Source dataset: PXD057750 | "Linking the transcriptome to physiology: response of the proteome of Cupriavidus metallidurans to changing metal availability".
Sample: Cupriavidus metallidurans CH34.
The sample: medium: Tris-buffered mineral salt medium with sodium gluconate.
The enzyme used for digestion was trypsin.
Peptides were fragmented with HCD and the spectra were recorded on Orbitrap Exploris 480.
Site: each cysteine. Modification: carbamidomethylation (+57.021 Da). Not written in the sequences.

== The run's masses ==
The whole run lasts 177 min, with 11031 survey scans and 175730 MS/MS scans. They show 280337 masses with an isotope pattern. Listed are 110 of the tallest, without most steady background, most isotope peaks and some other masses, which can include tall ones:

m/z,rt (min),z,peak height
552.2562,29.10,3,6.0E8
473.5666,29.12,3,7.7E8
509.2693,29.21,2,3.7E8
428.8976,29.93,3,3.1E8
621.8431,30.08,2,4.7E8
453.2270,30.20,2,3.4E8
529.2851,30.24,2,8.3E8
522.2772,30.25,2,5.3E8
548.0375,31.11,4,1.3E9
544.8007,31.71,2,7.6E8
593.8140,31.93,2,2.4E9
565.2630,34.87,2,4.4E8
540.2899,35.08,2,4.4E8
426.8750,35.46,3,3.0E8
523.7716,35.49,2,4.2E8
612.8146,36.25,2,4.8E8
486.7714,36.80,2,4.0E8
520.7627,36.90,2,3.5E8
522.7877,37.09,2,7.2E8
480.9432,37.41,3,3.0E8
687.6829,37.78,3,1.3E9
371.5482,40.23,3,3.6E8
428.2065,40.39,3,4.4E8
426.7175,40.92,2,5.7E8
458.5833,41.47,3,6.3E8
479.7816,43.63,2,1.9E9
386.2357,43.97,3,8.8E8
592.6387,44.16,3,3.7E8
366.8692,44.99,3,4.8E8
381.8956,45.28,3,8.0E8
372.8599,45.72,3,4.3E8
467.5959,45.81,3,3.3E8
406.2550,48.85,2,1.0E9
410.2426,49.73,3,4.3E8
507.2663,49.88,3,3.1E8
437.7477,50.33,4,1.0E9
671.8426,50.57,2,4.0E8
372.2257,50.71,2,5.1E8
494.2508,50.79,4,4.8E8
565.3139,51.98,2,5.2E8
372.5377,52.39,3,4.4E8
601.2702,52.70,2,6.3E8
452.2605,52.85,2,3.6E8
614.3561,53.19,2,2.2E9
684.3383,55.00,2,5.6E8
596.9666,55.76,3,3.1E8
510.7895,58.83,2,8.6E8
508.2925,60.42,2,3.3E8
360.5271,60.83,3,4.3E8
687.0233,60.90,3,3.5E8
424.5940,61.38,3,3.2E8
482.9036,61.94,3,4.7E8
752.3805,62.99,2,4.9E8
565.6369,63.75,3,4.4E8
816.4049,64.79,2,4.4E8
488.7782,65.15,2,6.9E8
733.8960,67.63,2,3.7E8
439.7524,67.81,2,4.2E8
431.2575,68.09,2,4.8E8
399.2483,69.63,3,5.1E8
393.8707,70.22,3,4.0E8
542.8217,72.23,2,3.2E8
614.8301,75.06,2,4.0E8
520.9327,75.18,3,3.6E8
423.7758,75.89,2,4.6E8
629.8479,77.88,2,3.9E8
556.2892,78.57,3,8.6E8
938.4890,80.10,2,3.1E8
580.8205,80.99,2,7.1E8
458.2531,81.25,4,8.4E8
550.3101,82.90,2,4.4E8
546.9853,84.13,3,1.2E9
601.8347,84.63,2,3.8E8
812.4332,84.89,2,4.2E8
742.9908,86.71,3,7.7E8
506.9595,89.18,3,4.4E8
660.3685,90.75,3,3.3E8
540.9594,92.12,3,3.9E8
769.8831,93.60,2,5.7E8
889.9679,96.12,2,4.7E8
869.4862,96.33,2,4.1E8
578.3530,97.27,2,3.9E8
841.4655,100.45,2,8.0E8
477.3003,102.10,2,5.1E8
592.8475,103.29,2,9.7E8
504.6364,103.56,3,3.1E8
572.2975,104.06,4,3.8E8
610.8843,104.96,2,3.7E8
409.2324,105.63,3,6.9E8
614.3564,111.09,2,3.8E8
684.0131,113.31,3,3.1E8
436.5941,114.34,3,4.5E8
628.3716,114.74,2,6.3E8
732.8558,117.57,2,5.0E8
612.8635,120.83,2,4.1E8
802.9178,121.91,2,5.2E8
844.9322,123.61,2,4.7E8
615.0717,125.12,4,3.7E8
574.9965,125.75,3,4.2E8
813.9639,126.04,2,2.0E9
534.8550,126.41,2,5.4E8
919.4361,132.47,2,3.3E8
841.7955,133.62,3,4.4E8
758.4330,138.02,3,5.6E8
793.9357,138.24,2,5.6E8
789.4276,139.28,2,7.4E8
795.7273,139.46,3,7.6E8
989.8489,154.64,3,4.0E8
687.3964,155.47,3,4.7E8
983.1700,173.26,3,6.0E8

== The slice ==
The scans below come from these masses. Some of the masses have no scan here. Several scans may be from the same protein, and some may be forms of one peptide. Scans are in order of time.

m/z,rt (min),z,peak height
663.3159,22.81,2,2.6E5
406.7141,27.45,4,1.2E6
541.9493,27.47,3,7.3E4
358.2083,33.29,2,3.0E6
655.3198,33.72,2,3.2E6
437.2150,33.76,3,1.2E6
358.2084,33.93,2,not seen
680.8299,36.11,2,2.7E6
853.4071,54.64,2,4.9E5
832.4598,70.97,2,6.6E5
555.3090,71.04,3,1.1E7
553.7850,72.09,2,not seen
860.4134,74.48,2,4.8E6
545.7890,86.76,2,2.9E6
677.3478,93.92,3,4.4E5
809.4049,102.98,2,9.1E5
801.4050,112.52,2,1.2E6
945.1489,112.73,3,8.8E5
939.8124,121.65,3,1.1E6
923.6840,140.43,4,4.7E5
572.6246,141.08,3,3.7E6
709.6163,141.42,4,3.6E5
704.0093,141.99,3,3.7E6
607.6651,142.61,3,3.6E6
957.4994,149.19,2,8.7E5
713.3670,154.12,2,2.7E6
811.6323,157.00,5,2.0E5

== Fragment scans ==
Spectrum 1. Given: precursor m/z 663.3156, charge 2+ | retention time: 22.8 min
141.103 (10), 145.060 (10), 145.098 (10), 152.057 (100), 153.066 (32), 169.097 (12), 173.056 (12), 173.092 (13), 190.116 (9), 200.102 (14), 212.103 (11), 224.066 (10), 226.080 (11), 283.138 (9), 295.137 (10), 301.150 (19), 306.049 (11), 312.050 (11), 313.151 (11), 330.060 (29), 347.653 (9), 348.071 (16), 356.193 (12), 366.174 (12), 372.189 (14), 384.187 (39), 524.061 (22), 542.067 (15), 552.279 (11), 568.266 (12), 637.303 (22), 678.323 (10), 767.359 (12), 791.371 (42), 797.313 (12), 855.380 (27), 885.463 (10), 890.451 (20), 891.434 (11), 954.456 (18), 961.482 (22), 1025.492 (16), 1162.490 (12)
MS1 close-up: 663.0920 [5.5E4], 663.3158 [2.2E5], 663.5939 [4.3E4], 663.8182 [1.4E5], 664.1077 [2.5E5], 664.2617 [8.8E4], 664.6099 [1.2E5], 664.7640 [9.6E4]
Matched peaks: y7 855.380; y5 637.303; y9-CH4SO 961.482; y8-CH4SO 890.451; b3 301.150; y8 954.456; y9 1025.492; b4 372.189; b2 173.092; a2 145.098; b3-H2O 283.138
Interpretation: TAQAVAM[+15.9949]GQYNR
Posterior probability: 90%
Source protein: Luciferase-like monooxygenase (Rmet_2888, Q1LJB5)

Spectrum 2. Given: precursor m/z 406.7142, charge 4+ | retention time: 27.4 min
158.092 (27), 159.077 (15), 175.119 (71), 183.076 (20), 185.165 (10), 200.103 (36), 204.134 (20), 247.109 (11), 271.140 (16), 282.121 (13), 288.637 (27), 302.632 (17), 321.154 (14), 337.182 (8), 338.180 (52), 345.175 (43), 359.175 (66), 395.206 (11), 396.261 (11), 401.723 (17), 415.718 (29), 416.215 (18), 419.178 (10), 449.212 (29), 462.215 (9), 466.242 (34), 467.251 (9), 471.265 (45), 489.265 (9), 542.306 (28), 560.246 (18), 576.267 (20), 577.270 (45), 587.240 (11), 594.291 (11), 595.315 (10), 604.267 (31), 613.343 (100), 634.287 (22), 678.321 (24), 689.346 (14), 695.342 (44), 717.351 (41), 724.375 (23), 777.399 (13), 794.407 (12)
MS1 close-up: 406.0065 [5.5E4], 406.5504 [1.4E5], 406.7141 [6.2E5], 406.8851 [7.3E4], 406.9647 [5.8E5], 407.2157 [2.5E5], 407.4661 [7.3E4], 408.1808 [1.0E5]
Matched peaks: y1 175.119; b7(2+) 359.175; y2 338.180; y4-NH3 577.270; y5 695.342; b7 717.351; y3 466.242; y3-NH3 449.212; b8(2+) 415.718; y1-NH3 158.092; y5-NH3 678.321; y2-NH3 321.154; a7 689.346; internal HSG 282.121; y6-NH3 777.399; y6 794.407; y4 594.291; internal SGHL 395.206; internal HSGH 419.178
Interpretation: INAHSGHLVTQQYR
Posterior probability: 99%
Source protein: Luciferase-like monooxygenase (Rmet_2888, Q1LJB5)

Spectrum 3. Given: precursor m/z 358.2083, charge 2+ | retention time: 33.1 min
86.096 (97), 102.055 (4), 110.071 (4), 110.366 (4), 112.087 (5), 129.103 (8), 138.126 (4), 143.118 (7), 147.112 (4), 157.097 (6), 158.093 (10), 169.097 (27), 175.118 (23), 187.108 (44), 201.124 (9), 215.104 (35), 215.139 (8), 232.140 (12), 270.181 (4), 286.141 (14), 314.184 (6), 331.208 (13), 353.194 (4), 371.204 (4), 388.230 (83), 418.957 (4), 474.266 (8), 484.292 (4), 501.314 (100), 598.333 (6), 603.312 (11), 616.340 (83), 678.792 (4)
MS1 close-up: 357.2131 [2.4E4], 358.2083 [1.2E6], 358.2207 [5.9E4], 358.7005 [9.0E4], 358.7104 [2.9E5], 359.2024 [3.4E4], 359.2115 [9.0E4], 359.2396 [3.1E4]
Matched peaks: y5 501.314; imm L/I 86.096; y4 388.230; y6 616.340; a2 187.108; b2 215.104; y1 175.118; internal DLG 286.141; y3 331.208; y2 232.140; y1-NH3 158.093; internal GV-CO 129.103; internal GV 157.097; y6-H2O 598.333; y3-NH3 314.184; imm R-NH3 112.087; y5-NH3 484.292; y4-NH3 371.204; internal LGV 270.181
Interpretation: VDLGVGR
Posterior probability: 99%
Source protein: Luciferase-like monooxygenase (Rmet_2888, Q1LJB5)

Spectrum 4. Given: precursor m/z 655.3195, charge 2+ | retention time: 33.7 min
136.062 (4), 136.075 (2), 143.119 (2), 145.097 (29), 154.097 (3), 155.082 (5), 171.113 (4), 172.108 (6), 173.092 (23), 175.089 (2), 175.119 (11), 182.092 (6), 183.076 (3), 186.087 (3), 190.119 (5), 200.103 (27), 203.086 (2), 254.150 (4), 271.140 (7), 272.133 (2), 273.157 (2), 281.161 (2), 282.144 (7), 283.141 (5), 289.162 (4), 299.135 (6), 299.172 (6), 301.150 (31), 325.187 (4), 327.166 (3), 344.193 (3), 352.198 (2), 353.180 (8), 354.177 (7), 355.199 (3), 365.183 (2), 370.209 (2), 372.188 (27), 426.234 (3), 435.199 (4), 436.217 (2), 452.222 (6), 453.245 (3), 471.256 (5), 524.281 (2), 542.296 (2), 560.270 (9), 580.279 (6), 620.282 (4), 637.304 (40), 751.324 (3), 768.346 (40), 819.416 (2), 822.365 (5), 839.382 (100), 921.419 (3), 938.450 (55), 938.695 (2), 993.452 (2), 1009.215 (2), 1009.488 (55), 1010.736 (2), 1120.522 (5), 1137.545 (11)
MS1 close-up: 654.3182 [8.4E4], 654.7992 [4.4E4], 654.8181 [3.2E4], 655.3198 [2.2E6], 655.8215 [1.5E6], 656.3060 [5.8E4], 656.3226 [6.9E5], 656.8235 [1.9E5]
Relative to scan 1, this peptide measures about 15.99 Da lighter. Shared peaks include that scan's b2, b3, b4 and y5. Shifted by that mass: scan 1's y7 to 839.382, y8 to 938.450, y9 to 1009.488.
Matched peaks: y7 839.382; y8 938.450; y9 1009.488; y5 637.304; y6 768.346; b3 301.150; a2 145.097; b4 372.188; internal AQ 200.103; b2 173.092; y1 175.119; y10 1137.545; internal AQA 271.140; b4-H2O 354.177; internal QAV 299.172; internal AQ-CO 172.108; y3 452.222; y4 580.279; y10-NH3 1120.522; b2-H2O 155.082; b5 471.256; b3-H2O 283.141; y5-NH3 620.282; y2 289.162; y3-NH3 435.199; internal AV 171.113; y6-NH3 751.324; internal GQ 186.087; a4 344.193; b5-H2O 453.245; y8-NH3 921.419; y2-NH3 272.133; internal AM-CO 175.089; b6 542.296; imm Y 136.075; a3 273.157; internal AQAV 370.209; internal AV-CO 143.119; b6-H2O 524.281; internal AM 203.086
Interpretation: TAQAVAMGQYNR
Posterior probability: 99%
Source protein: Luciferase-like monooxygenase (Rmet_2888, Q1LJB5)

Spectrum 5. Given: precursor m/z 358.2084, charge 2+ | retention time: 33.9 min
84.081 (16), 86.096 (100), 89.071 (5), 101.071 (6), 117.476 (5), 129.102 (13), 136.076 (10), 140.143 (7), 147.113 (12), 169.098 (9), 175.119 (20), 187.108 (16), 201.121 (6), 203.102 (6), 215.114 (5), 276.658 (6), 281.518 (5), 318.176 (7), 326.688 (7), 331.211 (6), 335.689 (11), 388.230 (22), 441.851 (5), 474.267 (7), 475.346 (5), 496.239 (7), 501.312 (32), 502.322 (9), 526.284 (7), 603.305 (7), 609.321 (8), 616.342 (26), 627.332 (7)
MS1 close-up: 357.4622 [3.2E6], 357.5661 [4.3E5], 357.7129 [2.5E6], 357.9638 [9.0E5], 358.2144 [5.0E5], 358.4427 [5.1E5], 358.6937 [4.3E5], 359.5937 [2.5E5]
The same precursor as scan 3. Shared peaks include that scan's y1, y3, y4, y5 and y6.
Matched peaks: imm L/I 86.096; y5 501.312; y6 616.342; y4 388.230; y1 175.119; a2 187.108; y3 331.211; y2-NH3 215.114
Interpretation: VDLGVGR
Posterior probability: 98%
Source protein: Luciferase-like monooxygenase (Rmet_2888, Q1LJB5)

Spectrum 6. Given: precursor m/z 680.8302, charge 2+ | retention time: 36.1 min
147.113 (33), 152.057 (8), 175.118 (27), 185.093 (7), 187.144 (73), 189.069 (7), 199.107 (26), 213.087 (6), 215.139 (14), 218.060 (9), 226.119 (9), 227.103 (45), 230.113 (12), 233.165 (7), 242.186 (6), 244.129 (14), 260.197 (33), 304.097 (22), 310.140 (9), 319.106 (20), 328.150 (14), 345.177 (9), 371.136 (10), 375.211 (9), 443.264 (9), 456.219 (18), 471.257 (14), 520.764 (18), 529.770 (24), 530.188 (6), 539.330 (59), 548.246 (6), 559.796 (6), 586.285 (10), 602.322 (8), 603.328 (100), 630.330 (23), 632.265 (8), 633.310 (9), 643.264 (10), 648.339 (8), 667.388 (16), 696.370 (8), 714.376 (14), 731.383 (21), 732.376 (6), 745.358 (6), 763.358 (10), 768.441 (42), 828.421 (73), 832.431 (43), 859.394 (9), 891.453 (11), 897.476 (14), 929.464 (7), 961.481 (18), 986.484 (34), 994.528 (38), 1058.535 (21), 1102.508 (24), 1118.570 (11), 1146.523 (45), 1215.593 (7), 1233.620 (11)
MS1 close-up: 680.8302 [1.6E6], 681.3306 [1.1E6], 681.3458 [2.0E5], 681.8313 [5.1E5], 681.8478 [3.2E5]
Matched peaks: y7 828.421; a2 187.144; y10 1146.523; y9 986.484; y1 175.118; y6 731.383; internal CGT 319.106; internal TPE 328.150; b2 215.139; internal TPE-H2O 310.140; y5 602.322; y8 929.464
Interpretation: TICGTPEQVAER
Posterior probability: 99%
Source protein: Luciferase-like monooxygenase (Rmet_2888, Q1LJB5)
Looks chimeric with: MGDPETQPIM[+15.9949]AR/2 at m/z 681.31, with b2 189.069; b3 304.097; b5 530.188; y5 603.328; y7 832.431; y8 961.481; y9 1058.535

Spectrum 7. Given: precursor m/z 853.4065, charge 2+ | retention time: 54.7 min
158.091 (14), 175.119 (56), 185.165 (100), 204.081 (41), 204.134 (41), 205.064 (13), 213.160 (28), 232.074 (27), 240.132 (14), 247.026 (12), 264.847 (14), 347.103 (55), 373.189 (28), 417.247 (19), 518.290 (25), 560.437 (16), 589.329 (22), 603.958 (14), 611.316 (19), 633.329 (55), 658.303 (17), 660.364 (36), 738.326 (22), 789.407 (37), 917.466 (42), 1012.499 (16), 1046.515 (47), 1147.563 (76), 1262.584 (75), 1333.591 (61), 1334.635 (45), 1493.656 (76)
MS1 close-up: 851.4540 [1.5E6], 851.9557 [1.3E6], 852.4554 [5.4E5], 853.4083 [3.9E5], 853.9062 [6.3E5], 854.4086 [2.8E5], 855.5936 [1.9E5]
Matched peaks: a2 185.165; y13 1493.656; y10 1147.563; y11 1262.584; y1 175.119; internal CAD 347.103; y9 1046.515; y8 917.466; internal CA-CO 204.081; y7 789.407; y6 660.364; b3 373.189; b2 213.160; internal CA 232.074; y4 518.290; y5 589.329; y13-H2O(2+) 738.326; y3 417.247; y12-H2O(2+) 658.303; y1-NH3 158.091
Interpretation: VICADTEQEAATLER
Posterior probability: 99%
Source protein: Luciferase-like monooxygenase (Rmet_2888, Q1LJB5)

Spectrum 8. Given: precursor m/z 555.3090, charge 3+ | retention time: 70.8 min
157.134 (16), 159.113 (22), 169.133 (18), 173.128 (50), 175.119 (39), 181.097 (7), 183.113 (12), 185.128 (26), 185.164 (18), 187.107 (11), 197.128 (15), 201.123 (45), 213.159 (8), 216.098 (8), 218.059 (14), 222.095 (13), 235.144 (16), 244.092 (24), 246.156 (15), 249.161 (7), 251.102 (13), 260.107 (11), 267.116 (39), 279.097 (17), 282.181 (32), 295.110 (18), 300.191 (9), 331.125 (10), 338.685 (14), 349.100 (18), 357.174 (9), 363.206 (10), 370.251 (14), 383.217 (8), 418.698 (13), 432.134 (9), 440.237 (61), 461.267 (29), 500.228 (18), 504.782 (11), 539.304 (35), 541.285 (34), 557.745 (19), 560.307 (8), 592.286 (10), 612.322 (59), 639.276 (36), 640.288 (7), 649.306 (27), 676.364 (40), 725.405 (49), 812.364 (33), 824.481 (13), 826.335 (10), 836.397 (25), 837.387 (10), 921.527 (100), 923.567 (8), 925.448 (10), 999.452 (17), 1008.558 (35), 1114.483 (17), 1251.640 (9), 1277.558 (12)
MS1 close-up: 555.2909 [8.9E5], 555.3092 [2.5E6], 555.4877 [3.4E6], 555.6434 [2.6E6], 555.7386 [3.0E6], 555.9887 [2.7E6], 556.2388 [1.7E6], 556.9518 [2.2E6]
Matched peaks: y9 921.527; y6 612.322; a2 173.128; y7 725.405; b2 201.123; y1 175.119; y10 1008.558; y5 541.285; b3-H2O 282.181; y9(2+) 461.267; internal IA 185.128; internal DQ 244.092; internal SV-CO 159.113; internal VL-CO 185.164; internal PV-CO 169.133; internal IA-CO 157.134; y2 246.156; internal PV 197.128; y8 824.481; b2-H2O 183.113; internal SV 187.107; y10(2+) 504.782; internal DQS 331.125; y7(2+) 363.206; internal LDQ 357.174; b3 300.191; y12 1251.640; internal VL 213.159; internal QS 216.098
Interpretation: LSVLDQSPVIAGHTAR
Posterior probability: 99%
Source protein: Luciferase-like monooxygenase (Rmet_2888, Q1LJB5)
Looks chimeric with: MYVCGMTVYDYCHVGHAR/4 at m/z 555.49, with b2 295.110; y3 383.217; y4 440.237; y5 539.304; y6 676.364; y7 836.397; y8 999.452; y9 1114.483

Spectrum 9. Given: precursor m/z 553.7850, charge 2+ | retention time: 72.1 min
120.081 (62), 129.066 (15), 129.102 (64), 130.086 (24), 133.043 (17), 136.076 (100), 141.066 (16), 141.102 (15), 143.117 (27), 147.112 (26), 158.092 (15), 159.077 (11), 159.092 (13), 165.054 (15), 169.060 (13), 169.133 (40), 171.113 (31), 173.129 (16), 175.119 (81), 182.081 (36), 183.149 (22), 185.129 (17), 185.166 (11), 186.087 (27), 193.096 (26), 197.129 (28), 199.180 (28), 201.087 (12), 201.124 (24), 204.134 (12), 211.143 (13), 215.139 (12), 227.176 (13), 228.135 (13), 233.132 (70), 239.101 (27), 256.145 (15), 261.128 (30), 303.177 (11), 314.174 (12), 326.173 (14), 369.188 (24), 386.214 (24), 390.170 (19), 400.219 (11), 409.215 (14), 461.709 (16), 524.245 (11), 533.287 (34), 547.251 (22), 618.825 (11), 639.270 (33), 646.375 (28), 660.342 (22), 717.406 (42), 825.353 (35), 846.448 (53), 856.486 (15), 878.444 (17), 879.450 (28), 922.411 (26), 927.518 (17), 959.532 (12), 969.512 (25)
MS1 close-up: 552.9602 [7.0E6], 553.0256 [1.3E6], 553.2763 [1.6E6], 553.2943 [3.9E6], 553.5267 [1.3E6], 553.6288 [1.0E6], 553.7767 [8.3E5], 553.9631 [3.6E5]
Matched peaks: y1 175.119; a2 233.132; imm F 120.081; y7 846.448; y6 717.406; y4 533.287; b2 261.128; y5 646.375; b2-CH4SO 197.129; y3-NH3 369.188; y3 386.214; b3 390.170; y1-NH3 158.092; b3-CH4SO 326.173; y8 959.532; internal LEA 314.174
Interpretation: M[+15.9949]LEALFPNR
Posterior probability: 99%
Source protein: Luciferase-like monooxygenase (Rmet_2888, Q1LJB5)

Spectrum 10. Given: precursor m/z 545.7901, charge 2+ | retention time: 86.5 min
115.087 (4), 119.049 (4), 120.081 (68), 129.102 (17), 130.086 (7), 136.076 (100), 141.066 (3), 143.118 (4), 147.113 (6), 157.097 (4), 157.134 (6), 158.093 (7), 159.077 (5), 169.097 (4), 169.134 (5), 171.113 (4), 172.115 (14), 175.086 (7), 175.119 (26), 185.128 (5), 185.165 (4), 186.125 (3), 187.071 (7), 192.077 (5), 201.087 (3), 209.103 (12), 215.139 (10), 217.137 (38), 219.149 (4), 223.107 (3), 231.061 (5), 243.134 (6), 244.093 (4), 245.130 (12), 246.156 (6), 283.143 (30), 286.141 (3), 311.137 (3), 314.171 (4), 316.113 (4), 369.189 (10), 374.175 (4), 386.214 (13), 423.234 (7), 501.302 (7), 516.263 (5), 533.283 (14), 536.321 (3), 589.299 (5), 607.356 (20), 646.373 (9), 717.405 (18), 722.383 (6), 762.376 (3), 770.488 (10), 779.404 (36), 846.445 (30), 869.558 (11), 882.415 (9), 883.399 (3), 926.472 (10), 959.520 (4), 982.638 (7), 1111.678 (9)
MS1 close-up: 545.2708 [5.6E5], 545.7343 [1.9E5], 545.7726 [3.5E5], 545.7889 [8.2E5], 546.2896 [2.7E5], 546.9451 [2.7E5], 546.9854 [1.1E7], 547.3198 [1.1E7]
Against scan 9, this peptide measures about 15.99 Da lighter. Recurring here: that scan's y1, y3, y4, y5, y6, y7 and y8. Moved by the same mass: scan 9's b2 to 245.130, b3 to 374.175.
Matched peaks: imm F 120.081; a2 217.137; y7 846.445; y1 175.119; y6 717.405; y4 533.283; y3 386.214; b2 245.130; y3-NH3 369.189; y5 646.373; y1-NH3 158.093; y4-NH3 516.263; b3 374.175; internal LEA 314.171; y8 959.520
Interpretation: MLEALFPNR
Posterior probability: 99%
Source protein: Luciferase-like monooxygenase (Rmet_2888, Q1LJB5)

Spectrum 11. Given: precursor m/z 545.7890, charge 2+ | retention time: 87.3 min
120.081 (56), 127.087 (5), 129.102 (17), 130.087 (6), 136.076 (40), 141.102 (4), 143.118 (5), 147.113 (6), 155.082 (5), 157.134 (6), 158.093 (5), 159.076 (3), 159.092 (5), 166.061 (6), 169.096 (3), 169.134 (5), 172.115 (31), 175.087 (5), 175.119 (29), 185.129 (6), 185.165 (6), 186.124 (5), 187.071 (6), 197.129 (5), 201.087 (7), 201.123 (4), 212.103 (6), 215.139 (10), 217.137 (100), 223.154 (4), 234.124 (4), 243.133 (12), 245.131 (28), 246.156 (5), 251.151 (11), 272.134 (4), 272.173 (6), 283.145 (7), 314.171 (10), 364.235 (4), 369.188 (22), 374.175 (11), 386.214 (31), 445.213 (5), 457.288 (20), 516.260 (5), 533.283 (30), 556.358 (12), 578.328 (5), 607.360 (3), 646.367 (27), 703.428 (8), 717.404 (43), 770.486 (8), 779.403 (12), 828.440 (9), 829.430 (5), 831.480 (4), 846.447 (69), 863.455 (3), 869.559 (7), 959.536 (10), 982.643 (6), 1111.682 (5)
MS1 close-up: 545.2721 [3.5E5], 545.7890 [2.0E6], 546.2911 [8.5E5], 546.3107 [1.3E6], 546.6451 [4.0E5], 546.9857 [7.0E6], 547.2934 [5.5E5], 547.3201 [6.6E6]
Same precursor as scan 10. Recurring here: scan 10's b3, y1, y3, y4, y5, y6, y7 and y8.
Matched peaks: a2 217.137; y7 846.447; imm F 120.081; y6 717.404; y3 386.214; y4 533.283; y1 175.119; b2 245.131; y5 646.367; y3-NH3 369.188; internal LE 243.133; b3 374.175; y8 959.536; internal LE-CO 215.139; internal LEA 314.171; y7-H2O 828.440; internal EA 201.087; internal AL 185.129; internal PN 212.103; internal AL-CO 157.134; y1-NH3 158.093; y4-NH3 516.260; b4 445.213; y2-NH3 272.134
Interpretation: MLEALFPNR
Posterior probability: 99%
Source protein: Luciferase-like monooxygenase (Rmet_2888, Q1LJB5)

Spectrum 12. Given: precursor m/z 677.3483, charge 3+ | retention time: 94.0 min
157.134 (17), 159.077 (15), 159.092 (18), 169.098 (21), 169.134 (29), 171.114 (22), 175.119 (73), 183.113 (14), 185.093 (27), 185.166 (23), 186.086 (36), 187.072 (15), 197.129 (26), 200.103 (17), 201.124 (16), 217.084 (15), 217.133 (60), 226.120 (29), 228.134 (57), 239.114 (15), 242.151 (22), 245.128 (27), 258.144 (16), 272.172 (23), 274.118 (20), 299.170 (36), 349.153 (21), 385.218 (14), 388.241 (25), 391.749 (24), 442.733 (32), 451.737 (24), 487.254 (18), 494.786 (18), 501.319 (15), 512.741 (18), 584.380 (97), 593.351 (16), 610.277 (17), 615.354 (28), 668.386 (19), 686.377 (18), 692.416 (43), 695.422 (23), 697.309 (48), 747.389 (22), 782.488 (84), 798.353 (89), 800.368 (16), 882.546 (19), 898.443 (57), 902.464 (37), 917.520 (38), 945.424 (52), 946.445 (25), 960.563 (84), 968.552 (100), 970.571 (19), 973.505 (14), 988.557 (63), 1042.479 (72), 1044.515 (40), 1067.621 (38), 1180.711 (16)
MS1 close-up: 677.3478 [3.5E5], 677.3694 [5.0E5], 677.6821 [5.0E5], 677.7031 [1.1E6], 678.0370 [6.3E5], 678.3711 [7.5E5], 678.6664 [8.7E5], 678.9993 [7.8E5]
Matched peaks: y6 798.353; a10 960.563; y1 175.119; y8 1042.479; b10 988.557; y7 945.424; y5 697.309; b6 692.416; b9 917.520; internal PAG 226.120; y8-H2O(2+) 512.741; b10(2+) 494.786; internal AGA 200.103; y4 610.277
Interpretation: LPRPEVPAGAPFTSFCQR
Posterior probability: 99%
Source protein: LVIVD repeat-containing protein (Rmet_5196, Q1LCS1)

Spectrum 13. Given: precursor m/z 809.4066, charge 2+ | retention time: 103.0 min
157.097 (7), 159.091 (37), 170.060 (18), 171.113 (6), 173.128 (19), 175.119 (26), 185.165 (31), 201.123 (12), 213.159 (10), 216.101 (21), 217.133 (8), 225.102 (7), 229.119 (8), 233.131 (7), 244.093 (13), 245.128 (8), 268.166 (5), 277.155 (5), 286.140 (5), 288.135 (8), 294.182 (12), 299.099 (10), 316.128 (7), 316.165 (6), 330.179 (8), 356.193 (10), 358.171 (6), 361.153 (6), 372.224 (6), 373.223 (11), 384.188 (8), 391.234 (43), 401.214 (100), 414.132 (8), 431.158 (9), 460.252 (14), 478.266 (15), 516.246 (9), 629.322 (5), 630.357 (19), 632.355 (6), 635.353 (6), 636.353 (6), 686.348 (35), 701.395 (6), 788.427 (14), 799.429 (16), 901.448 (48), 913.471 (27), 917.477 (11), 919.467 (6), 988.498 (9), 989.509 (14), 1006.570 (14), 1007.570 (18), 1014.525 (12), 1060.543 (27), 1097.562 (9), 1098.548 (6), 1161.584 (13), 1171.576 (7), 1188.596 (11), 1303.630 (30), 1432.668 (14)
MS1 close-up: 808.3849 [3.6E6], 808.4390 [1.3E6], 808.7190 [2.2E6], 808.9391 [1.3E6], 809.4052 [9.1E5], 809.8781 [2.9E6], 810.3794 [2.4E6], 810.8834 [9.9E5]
Matched peaks: y7 901.448; y3 391.234; y4 478.266; y4-H2O 460.252; y8 1014.525; y2 294.182; y3-H2O 373.223; y9-CH4SO 1097.562; a5 330.179; b2 157.097; b5 358.171; y2-NH3 277.155
Interpretation: VGSGGVM[+15.9949]LPYYSPFK
Posterior probability: 99%
Source protein: Luciferase-like monooxygenase (Rmet_2888, Q1LJB5)
Looks chimeric with: WEDQFNLGLDPER/2 at m/z 809.88, with y1 175.119; b2 316.128; y3 401.214; b3 431.158; y5 629.322; y6 686.348; y7 799.429; y8 913.471; y9 1060.543; y10 1188.596; y11 1303.630; y12 1432.668

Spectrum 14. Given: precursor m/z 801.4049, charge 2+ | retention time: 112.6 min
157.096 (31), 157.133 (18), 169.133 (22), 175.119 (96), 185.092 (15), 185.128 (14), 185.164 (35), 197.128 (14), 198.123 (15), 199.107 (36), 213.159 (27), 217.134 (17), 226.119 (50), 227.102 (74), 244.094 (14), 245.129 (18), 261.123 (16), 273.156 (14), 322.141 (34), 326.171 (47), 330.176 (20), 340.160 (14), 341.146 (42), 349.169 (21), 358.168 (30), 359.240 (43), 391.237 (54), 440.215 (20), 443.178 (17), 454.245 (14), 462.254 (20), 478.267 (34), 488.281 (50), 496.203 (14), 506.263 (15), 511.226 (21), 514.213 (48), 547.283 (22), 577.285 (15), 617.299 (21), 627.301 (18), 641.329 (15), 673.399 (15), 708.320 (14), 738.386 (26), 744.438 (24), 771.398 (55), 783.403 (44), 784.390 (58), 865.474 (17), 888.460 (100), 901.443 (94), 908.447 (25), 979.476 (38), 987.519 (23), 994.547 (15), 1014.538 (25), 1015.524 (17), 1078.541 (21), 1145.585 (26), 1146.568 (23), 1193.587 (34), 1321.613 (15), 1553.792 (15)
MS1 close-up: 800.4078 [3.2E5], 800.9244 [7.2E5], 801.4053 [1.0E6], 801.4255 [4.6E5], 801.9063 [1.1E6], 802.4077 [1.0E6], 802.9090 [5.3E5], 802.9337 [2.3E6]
Compared with scan 13, the neutral mass is about 16.00 Da lighter. Recurring here: that scan's b2, b5, y3, y4, y7 and y8.
Matched peaks: y7 901.443; y3 391.237; b3-H2O 226.119; y4 478.267; b12-H2O 1193.587; b2 157.096; b5 358.168; y9 1145.585; y8 1014.538; a5 330.176; y5 641.329; b5-H2O 340.160
Interpretation: VGSGGVMLPYYSPFK
Posterior probability: 99%
Source protein: Luciferase-like monooxygenase (Rmet_2888, Q1LJB5)

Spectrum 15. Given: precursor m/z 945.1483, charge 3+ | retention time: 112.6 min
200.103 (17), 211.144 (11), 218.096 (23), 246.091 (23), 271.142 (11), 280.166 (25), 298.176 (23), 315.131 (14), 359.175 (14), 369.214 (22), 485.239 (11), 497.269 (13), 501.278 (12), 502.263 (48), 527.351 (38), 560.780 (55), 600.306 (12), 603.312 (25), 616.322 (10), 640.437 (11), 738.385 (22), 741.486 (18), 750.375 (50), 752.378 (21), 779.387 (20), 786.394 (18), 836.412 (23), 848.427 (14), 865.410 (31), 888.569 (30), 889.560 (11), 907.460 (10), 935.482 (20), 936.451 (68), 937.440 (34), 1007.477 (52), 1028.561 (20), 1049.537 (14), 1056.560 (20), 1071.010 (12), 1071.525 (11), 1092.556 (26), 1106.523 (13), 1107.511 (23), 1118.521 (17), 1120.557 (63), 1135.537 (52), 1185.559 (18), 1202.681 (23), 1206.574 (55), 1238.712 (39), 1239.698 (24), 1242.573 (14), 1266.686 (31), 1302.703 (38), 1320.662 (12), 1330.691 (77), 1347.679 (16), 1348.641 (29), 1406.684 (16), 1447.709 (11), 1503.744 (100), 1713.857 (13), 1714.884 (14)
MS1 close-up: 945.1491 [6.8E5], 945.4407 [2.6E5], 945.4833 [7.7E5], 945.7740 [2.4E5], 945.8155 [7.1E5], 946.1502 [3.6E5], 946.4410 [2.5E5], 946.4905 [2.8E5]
Matched peaks: y14 1503.744; b12 1330.691; y8 936.451; b10 1120.557; y11 1206.574; b10(2+) 560.780; y10 1135.537; y9 1007.477; y6 750.375; y4 502.263; a12 1302.703; y7 865.410; a10 1092.556; y5 603.312; internal IPS-H2O 280.166; internal IPS 298.176; b7 836.412; internal PSLA 369.214; y14(2+) 752.378; b6 779.387; b8 935.482; b10-CH4SO 1056.560; internal AQ 200.103; y10-NH3 1118.521; y13 1406.684; y16-H2O(2+) 848.427; b9 1049.537; internal PSLAQ 497.269; y16 1713.857; b11-H2O(2+) 600.306; internal PI 211.144; y4-NH3 485.239; internal GVN 271.142; b5 616.322
Interpretation: RLQM[+15.9949]AYGVNAPIPSLAQAADFTPTER
Posterior probability: 99%
Source protein: Luciferase-like monooxygenase (Rmet_2888, Q1LJB5)

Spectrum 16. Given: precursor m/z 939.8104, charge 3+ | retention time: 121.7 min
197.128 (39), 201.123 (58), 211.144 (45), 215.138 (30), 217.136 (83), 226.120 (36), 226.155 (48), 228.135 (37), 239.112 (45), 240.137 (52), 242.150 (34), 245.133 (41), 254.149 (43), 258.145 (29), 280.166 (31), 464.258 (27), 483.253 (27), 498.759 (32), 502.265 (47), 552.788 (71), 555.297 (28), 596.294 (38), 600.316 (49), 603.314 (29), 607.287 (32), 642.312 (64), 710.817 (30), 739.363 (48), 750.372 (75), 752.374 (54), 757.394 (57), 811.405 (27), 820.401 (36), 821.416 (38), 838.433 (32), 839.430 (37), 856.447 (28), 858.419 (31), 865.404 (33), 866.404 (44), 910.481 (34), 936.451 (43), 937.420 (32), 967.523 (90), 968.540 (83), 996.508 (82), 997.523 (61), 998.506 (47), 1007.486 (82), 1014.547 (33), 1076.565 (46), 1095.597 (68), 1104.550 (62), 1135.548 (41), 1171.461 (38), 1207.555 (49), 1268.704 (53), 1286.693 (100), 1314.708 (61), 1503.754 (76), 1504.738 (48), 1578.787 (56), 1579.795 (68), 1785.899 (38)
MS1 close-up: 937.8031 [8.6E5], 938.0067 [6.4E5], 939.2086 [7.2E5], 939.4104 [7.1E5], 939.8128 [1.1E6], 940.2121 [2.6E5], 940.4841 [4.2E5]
Compared with scan 15, this peptide measures about 16.01 Da lighter. Shared peaks include that scan's y4, y5, y7, y8, y9, y10, y14 and y14(2+).
Matched peaks: y9 1007.486; y14 1503.754; b10(2+) 552.788; b12 1314.708; y14(2+) 752.374; y4 502.265; y8 936.451; y10 1135.548; y7 865.404; y5 603.314
Interpretation: RLQMAYGVNAPIPSLAQAADFTPTER
Posterior probability: 90%
Source protein: Luciferase-like monooxygenase (Rmet_2888, Q1LJB5)

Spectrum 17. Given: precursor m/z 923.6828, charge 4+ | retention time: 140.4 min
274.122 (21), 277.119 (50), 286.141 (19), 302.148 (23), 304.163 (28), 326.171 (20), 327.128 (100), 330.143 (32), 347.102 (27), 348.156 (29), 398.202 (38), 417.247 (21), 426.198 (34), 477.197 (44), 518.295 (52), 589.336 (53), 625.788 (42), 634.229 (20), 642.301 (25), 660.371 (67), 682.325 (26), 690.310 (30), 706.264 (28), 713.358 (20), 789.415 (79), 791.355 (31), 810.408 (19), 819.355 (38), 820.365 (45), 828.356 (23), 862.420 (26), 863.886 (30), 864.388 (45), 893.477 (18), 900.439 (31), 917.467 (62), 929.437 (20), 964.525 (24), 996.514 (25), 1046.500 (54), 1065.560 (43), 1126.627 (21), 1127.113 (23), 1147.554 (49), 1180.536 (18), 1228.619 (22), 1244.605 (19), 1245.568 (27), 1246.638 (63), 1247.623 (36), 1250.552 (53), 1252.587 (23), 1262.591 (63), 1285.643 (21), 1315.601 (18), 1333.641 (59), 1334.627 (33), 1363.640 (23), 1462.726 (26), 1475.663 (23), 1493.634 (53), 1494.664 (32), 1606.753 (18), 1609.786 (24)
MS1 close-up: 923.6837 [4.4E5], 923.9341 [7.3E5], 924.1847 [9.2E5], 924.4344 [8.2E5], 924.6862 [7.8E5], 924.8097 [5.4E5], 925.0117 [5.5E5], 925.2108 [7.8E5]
Relative to scan 7, the neutral mass is about 1985.90 Da heavier. Recurring here: scan 7's y5, y6, y7, y8, y9, y10, y11 and y13.
Matched peaks: y7 789.415; y6 660.371; y11 1262.591; y8 917.467; y12 1333.641; y9 1046.500; y13 1493.634; y5 589.336; y4 518.295; internal FE 277.119; y10 1147.554; b16(2+) iso1 864.388; b4 477.197; b15-H2O(2+) 819.355; b3-H2O 330.143; y8-NH3 900.439; internal PGYEDK 690.310; b16(2+) 863.886; b3 348.156; y2 304.163; y11-NH3 1245.568; internal CAD 347.102; y13-H2O 1475.663; b15(2+) 828.356; y3 417.247; internal IC 274.122; y12-H2O 1315.601; y14 1606.753
Interpretation: EAFEPGYEDKPYSAAAIFVICADTEQEAATLER
Posterior probability: 99%
Source protein: Luciferase-like monooxygenase (Rmet_2888, Q1LJB5)

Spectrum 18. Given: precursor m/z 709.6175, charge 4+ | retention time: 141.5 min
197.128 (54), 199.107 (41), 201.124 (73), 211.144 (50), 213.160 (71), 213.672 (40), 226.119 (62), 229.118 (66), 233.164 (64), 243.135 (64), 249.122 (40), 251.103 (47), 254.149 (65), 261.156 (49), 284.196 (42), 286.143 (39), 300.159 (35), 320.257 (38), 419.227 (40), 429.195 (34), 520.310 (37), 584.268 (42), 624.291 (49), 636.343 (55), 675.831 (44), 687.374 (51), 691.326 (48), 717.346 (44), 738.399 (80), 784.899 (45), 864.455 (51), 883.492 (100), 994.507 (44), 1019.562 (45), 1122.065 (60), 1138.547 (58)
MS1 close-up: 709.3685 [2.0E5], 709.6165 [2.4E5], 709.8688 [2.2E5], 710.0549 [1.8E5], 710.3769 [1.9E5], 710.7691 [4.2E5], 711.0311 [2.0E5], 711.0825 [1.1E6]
Matched peaks: b2 213.160; y5 636.343; y7 864.455; b3 284.196
Interpretation: VLAFYPGVGSPFHAWNNIIDFEGKR selected as M+1
Posterior probability: 60%
Source protein: LVIVD repeat-containing protein (Rmet_5196, Q1LCS1), if the peptide is right

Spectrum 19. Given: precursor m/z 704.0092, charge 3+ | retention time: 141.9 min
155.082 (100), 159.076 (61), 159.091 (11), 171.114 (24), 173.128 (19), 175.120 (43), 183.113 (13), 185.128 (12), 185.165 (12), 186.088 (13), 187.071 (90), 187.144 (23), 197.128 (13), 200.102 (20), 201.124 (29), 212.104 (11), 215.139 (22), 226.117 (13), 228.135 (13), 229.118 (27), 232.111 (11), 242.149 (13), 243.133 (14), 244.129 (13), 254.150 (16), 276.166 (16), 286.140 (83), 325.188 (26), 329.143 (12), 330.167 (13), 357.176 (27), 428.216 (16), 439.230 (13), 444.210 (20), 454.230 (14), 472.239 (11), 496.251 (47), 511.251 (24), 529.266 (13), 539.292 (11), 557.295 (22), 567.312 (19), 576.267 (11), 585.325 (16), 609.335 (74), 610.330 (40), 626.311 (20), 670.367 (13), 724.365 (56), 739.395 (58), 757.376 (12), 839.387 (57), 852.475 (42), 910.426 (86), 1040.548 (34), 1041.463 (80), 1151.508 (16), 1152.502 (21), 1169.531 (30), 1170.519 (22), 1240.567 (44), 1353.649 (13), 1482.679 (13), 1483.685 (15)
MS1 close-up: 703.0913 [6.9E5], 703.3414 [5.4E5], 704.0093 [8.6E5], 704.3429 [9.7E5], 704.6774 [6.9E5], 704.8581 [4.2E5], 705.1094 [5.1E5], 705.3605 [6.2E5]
Matched peaks: b2 187.071; y8 910.426; b3 286.140; y9 1041.463; y5 609.335; a2 159.076; y7 839.387; y6 724.365; y4 496.251; y11 1240.567; y1 175.120; y10 1169.531; internal TV 201.124; b4 357.176; internal VE 229.118; internal AV 171.114; b6-H2O 511.251; internal EL-CO 215.139; y10-NH3 1152.502; internal AQ 200.102; internal TV-CO 173.128; y2 276.166; y10-H2O 1151.508; b5 428.216; b15-H2O 1483.685; internal EL 243.133; internal TV-H2O 183.113; internal TVE 330.167; internal AAT-H2O 226.117; y3 439.230; b6 529.266; y13 1482.679; internal AVA 242.149; internal AAT 244.129; y12 1353.649; b8 757.376; internal LA 185.128; y10-H2O(2+) 576.267
Interpretation: DAVAATVELAQMADDLGYTR
Posterior probability: 99%
Source protein: Luciferase-like monooxygenase (Rmet_2888, Q1LJB5)

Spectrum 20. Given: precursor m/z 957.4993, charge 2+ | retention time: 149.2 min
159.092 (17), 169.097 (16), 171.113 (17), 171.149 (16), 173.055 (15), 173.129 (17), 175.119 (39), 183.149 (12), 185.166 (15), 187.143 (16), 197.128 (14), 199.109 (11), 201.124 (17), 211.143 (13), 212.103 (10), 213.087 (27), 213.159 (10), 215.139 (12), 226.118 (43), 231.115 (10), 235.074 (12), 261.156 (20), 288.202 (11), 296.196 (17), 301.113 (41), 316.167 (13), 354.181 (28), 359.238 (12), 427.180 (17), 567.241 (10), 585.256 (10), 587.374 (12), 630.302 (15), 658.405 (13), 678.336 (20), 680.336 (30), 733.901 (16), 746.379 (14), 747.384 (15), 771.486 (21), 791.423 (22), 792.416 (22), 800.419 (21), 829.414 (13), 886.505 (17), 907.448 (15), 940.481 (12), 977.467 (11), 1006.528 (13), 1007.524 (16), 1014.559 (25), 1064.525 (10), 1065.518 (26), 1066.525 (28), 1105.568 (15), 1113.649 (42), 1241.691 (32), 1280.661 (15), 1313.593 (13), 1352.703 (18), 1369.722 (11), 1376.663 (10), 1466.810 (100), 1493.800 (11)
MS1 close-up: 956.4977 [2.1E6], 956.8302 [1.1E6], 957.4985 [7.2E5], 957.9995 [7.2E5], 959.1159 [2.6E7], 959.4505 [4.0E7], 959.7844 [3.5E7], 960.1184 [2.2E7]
Matched peaks: y12 1466.810; y9 1113.649; b3 301.113; y1 175.119; y10 1241.691; y8 1014.559; y6 771.486; imm W 159.092; y7 886.505; y12(2+) 733.901; b2 173.055; y5 658.405; y4 587.374; y2 288.202
Interpretation: GDQFPQQVQDLAWLLR
Posterior probability: 99%
Source protein: Luciferase-like monooxygenase (Rmet_2888, Q1LJB5)

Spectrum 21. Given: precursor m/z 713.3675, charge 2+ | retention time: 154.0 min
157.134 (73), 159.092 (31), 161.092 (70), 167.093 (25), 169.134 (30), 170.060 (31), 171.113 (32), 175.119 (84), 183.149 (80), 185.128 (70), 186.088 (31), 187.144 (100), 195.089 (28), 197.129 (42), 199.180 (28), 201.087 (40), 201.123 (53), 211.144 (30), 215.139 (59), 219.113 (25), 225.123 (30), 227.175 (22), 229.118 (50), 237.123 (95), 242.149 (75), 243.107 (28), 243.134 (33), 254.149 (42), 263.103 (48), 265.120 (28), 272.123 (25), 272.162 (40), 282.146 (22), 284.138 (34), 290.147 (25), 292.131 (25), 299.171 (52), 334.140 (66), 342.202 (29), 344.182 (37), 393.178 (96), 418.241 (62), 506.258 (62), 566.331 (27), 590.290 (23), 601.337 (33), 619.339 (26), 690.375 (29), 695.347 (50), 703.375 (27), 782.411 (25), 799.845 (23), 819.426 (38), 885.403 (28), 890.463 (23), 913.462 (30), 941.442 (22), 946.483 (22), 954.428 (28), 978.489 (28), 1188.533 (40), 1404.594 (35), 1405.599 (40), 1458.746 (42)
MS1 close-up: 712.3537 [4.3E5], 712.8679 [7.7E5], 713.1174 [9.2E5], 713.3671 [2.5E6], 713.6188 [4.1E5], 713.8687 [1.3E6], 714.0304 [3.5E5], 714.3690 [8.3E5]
Matched peaks: b3 393.178; a2 237.123; y2 161.092; b4 506.258; b7 819.426; b5-H2O 601.337; b6 690.375; b2 265.120; b5 619.339; b8 890.463
Interpretation: TYQLLAEAFDLAA
Posterior probability: 95%
Source protein: Luciferase-like monooxygenase (Rmet_2888, Q1LJB5)

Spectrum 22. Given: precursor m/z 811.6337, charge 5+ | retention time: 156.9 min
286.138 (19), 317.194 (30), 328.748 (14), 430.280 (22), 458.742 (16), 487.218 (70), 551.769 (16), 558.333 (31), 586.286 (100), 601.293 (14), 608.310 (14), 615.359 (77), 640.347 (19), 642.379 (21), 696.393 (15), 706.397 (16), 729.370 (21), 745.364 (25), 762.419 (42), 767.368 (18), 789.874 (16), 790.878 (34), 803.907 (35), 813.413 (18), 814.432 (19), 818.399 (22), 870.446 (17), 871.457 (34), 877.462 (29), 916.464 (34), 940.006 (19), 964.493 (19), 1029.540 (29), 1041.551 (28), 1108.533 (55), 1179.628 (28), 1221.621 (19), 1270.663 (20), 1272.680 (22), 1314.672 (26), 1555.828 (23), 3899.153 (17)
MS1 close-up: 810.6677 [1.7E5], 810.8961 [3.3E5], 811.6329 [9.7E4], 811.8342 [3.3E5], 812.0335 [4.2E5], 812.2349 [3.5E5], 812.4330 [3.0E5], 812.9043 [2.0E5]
Matched peaks: y7 615.359; y12 1108.533; y8 762.419; b9 916.464; y6 558.333; y3 317.194; y9 877.462; y20-NH3(2+) 1029.540; b13 1314.672; y15-NH3(2+) 745.364; b15 1555.828; y4 430.280; y10 964.493; b3 286.138; y13 1221.621; b11(2+) 551.769; b12(2+) 601.293
Interpretation: GEVPPDHLAEGVLLQPVIDTKPELWVLGSSDFGGALAAR
Posterior probability: 90%
Source protein: Luciferase-like monooxygenase (Rmet_2888, Q1LJB5)

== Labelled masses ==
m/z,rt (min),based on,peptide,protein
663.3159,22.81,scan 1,TAQAVAM[+15.9949]GQYNR,Luciferase-like monooxygenase (Q1LJB5)
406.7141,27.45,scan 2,INAHSGHLVTQQYR,Luciferase-like monooxygenase (Q1LJB5)
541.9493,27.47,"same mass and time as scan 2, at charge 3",INAHSGHLVTQQYR,Luciferase-like monooxygenase (Q1LJB5)
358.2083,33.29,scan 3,VDLGVGR,Luciferase-like monooxygenase (Q1LJB5)
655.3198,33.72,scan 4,TAQAVAMGQYNR,Luciferase-like monooxygenase (Q1LJB5)
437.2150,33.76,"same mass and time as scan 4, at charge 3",TAQAVAMGQYNR,Luciferase-like monooxygenase (Q1LJB5)
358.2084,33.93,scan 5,VDLGVGR,Luciferase-like monooxygenase (Q1LJB5)
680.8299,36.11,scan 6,TICGTPEQVAER,Luciferase-like monooxygenase (Q1LJB5)
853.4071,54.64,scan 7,VICADTEQEAATLER,Luciferase-like monooxygenase (Q1LJB5)
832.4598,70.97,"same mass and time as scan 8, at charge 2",LSVLDQSPVIAGHTAR,Luciferase-like monooxygenase (Q1LJB5)
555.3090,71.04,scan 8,LSVLDQSPVIAGHTAR,Luciferase-like monooxygenase (Q1LJB5)
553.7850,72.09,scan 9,M[+15.9949]LEALFPNR,Luciferase-like monooxygenase (Q1LJB5)
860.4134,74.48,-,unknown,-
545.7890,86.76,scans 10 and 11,MLEALFPNR,Luciferase-like monooxygenase (Q1LJB5)
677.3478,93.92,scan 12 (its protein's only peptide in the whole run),LPRPEVPAGAPFTSFCQR,LVIVD repeat-containing protein (Q1LCS1) (rests on one peptide)
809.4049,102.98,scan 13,VGSGGVM[+15.9949]LPYYSPFK,Luciferase-like monooxygenase (Q1LJB5)
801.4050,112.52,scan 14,VGSGGVMLPYYSPFK,Luciferase-like monooxygenase (Q1LJB5)
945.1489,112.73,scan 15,RLQM[+15.9949]AYGVNAPIPSLAQAADFTPTER,Luciferase-like monooxygenase (Q1LJB5)
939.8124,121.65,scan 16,RLQMAYGVNAPIPSLAQAADFTPTER,Luciferase-like monooxygenase (Q1LJB5)
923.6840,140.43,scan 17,EAFEPGYEDKPYSAAAIFVICADTEQEAATLER,Luciferase-like monooxygenase (Q1LJB5)
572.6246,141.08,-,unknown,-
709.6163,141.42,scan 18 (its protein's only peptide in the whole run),VLAFYPGVGSPFHAWNNIIDFEGKR selected as M+1 (uncertain),"LVIVD repeat-containing protein (Q1LCS1), if the peptide is right (rests on one peptide)"
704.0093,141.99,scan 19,DAVAATVELAQMADDLGYTR,Luciferase-like monooxygenase (Q1LJB5)
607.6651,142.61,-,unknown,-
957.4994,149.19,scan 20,GDQFPQQVQDLAWLLR,Luciferase-like monooxygenase (Q1LJB5)
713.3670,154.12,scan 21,TYQLLAEAFDLAA,Luciferase-like monooxygenase (Q1LJB5)
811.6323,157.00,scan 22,GEVPPDHLAEGVLLQPVIDTKPELWVLGSSDFGGALAAR,Luciferase-like monooxygenase (Q1LJB5)

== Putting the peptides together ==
- Scans 1, 2, 3, 4, 5, 6, 7, 8, 9, 10, 11, 13, 14, 15, 16, 17, 19, 20, 21 and 22: 14 peptides of Luciferase-like monooxygenase (Rmet_2888, Q1LJB5). These scans cover residues 10-45, 78-92, 99-114, 122-188, 199-245, 251-276, 288-299 and 327-339 of its 339 residues.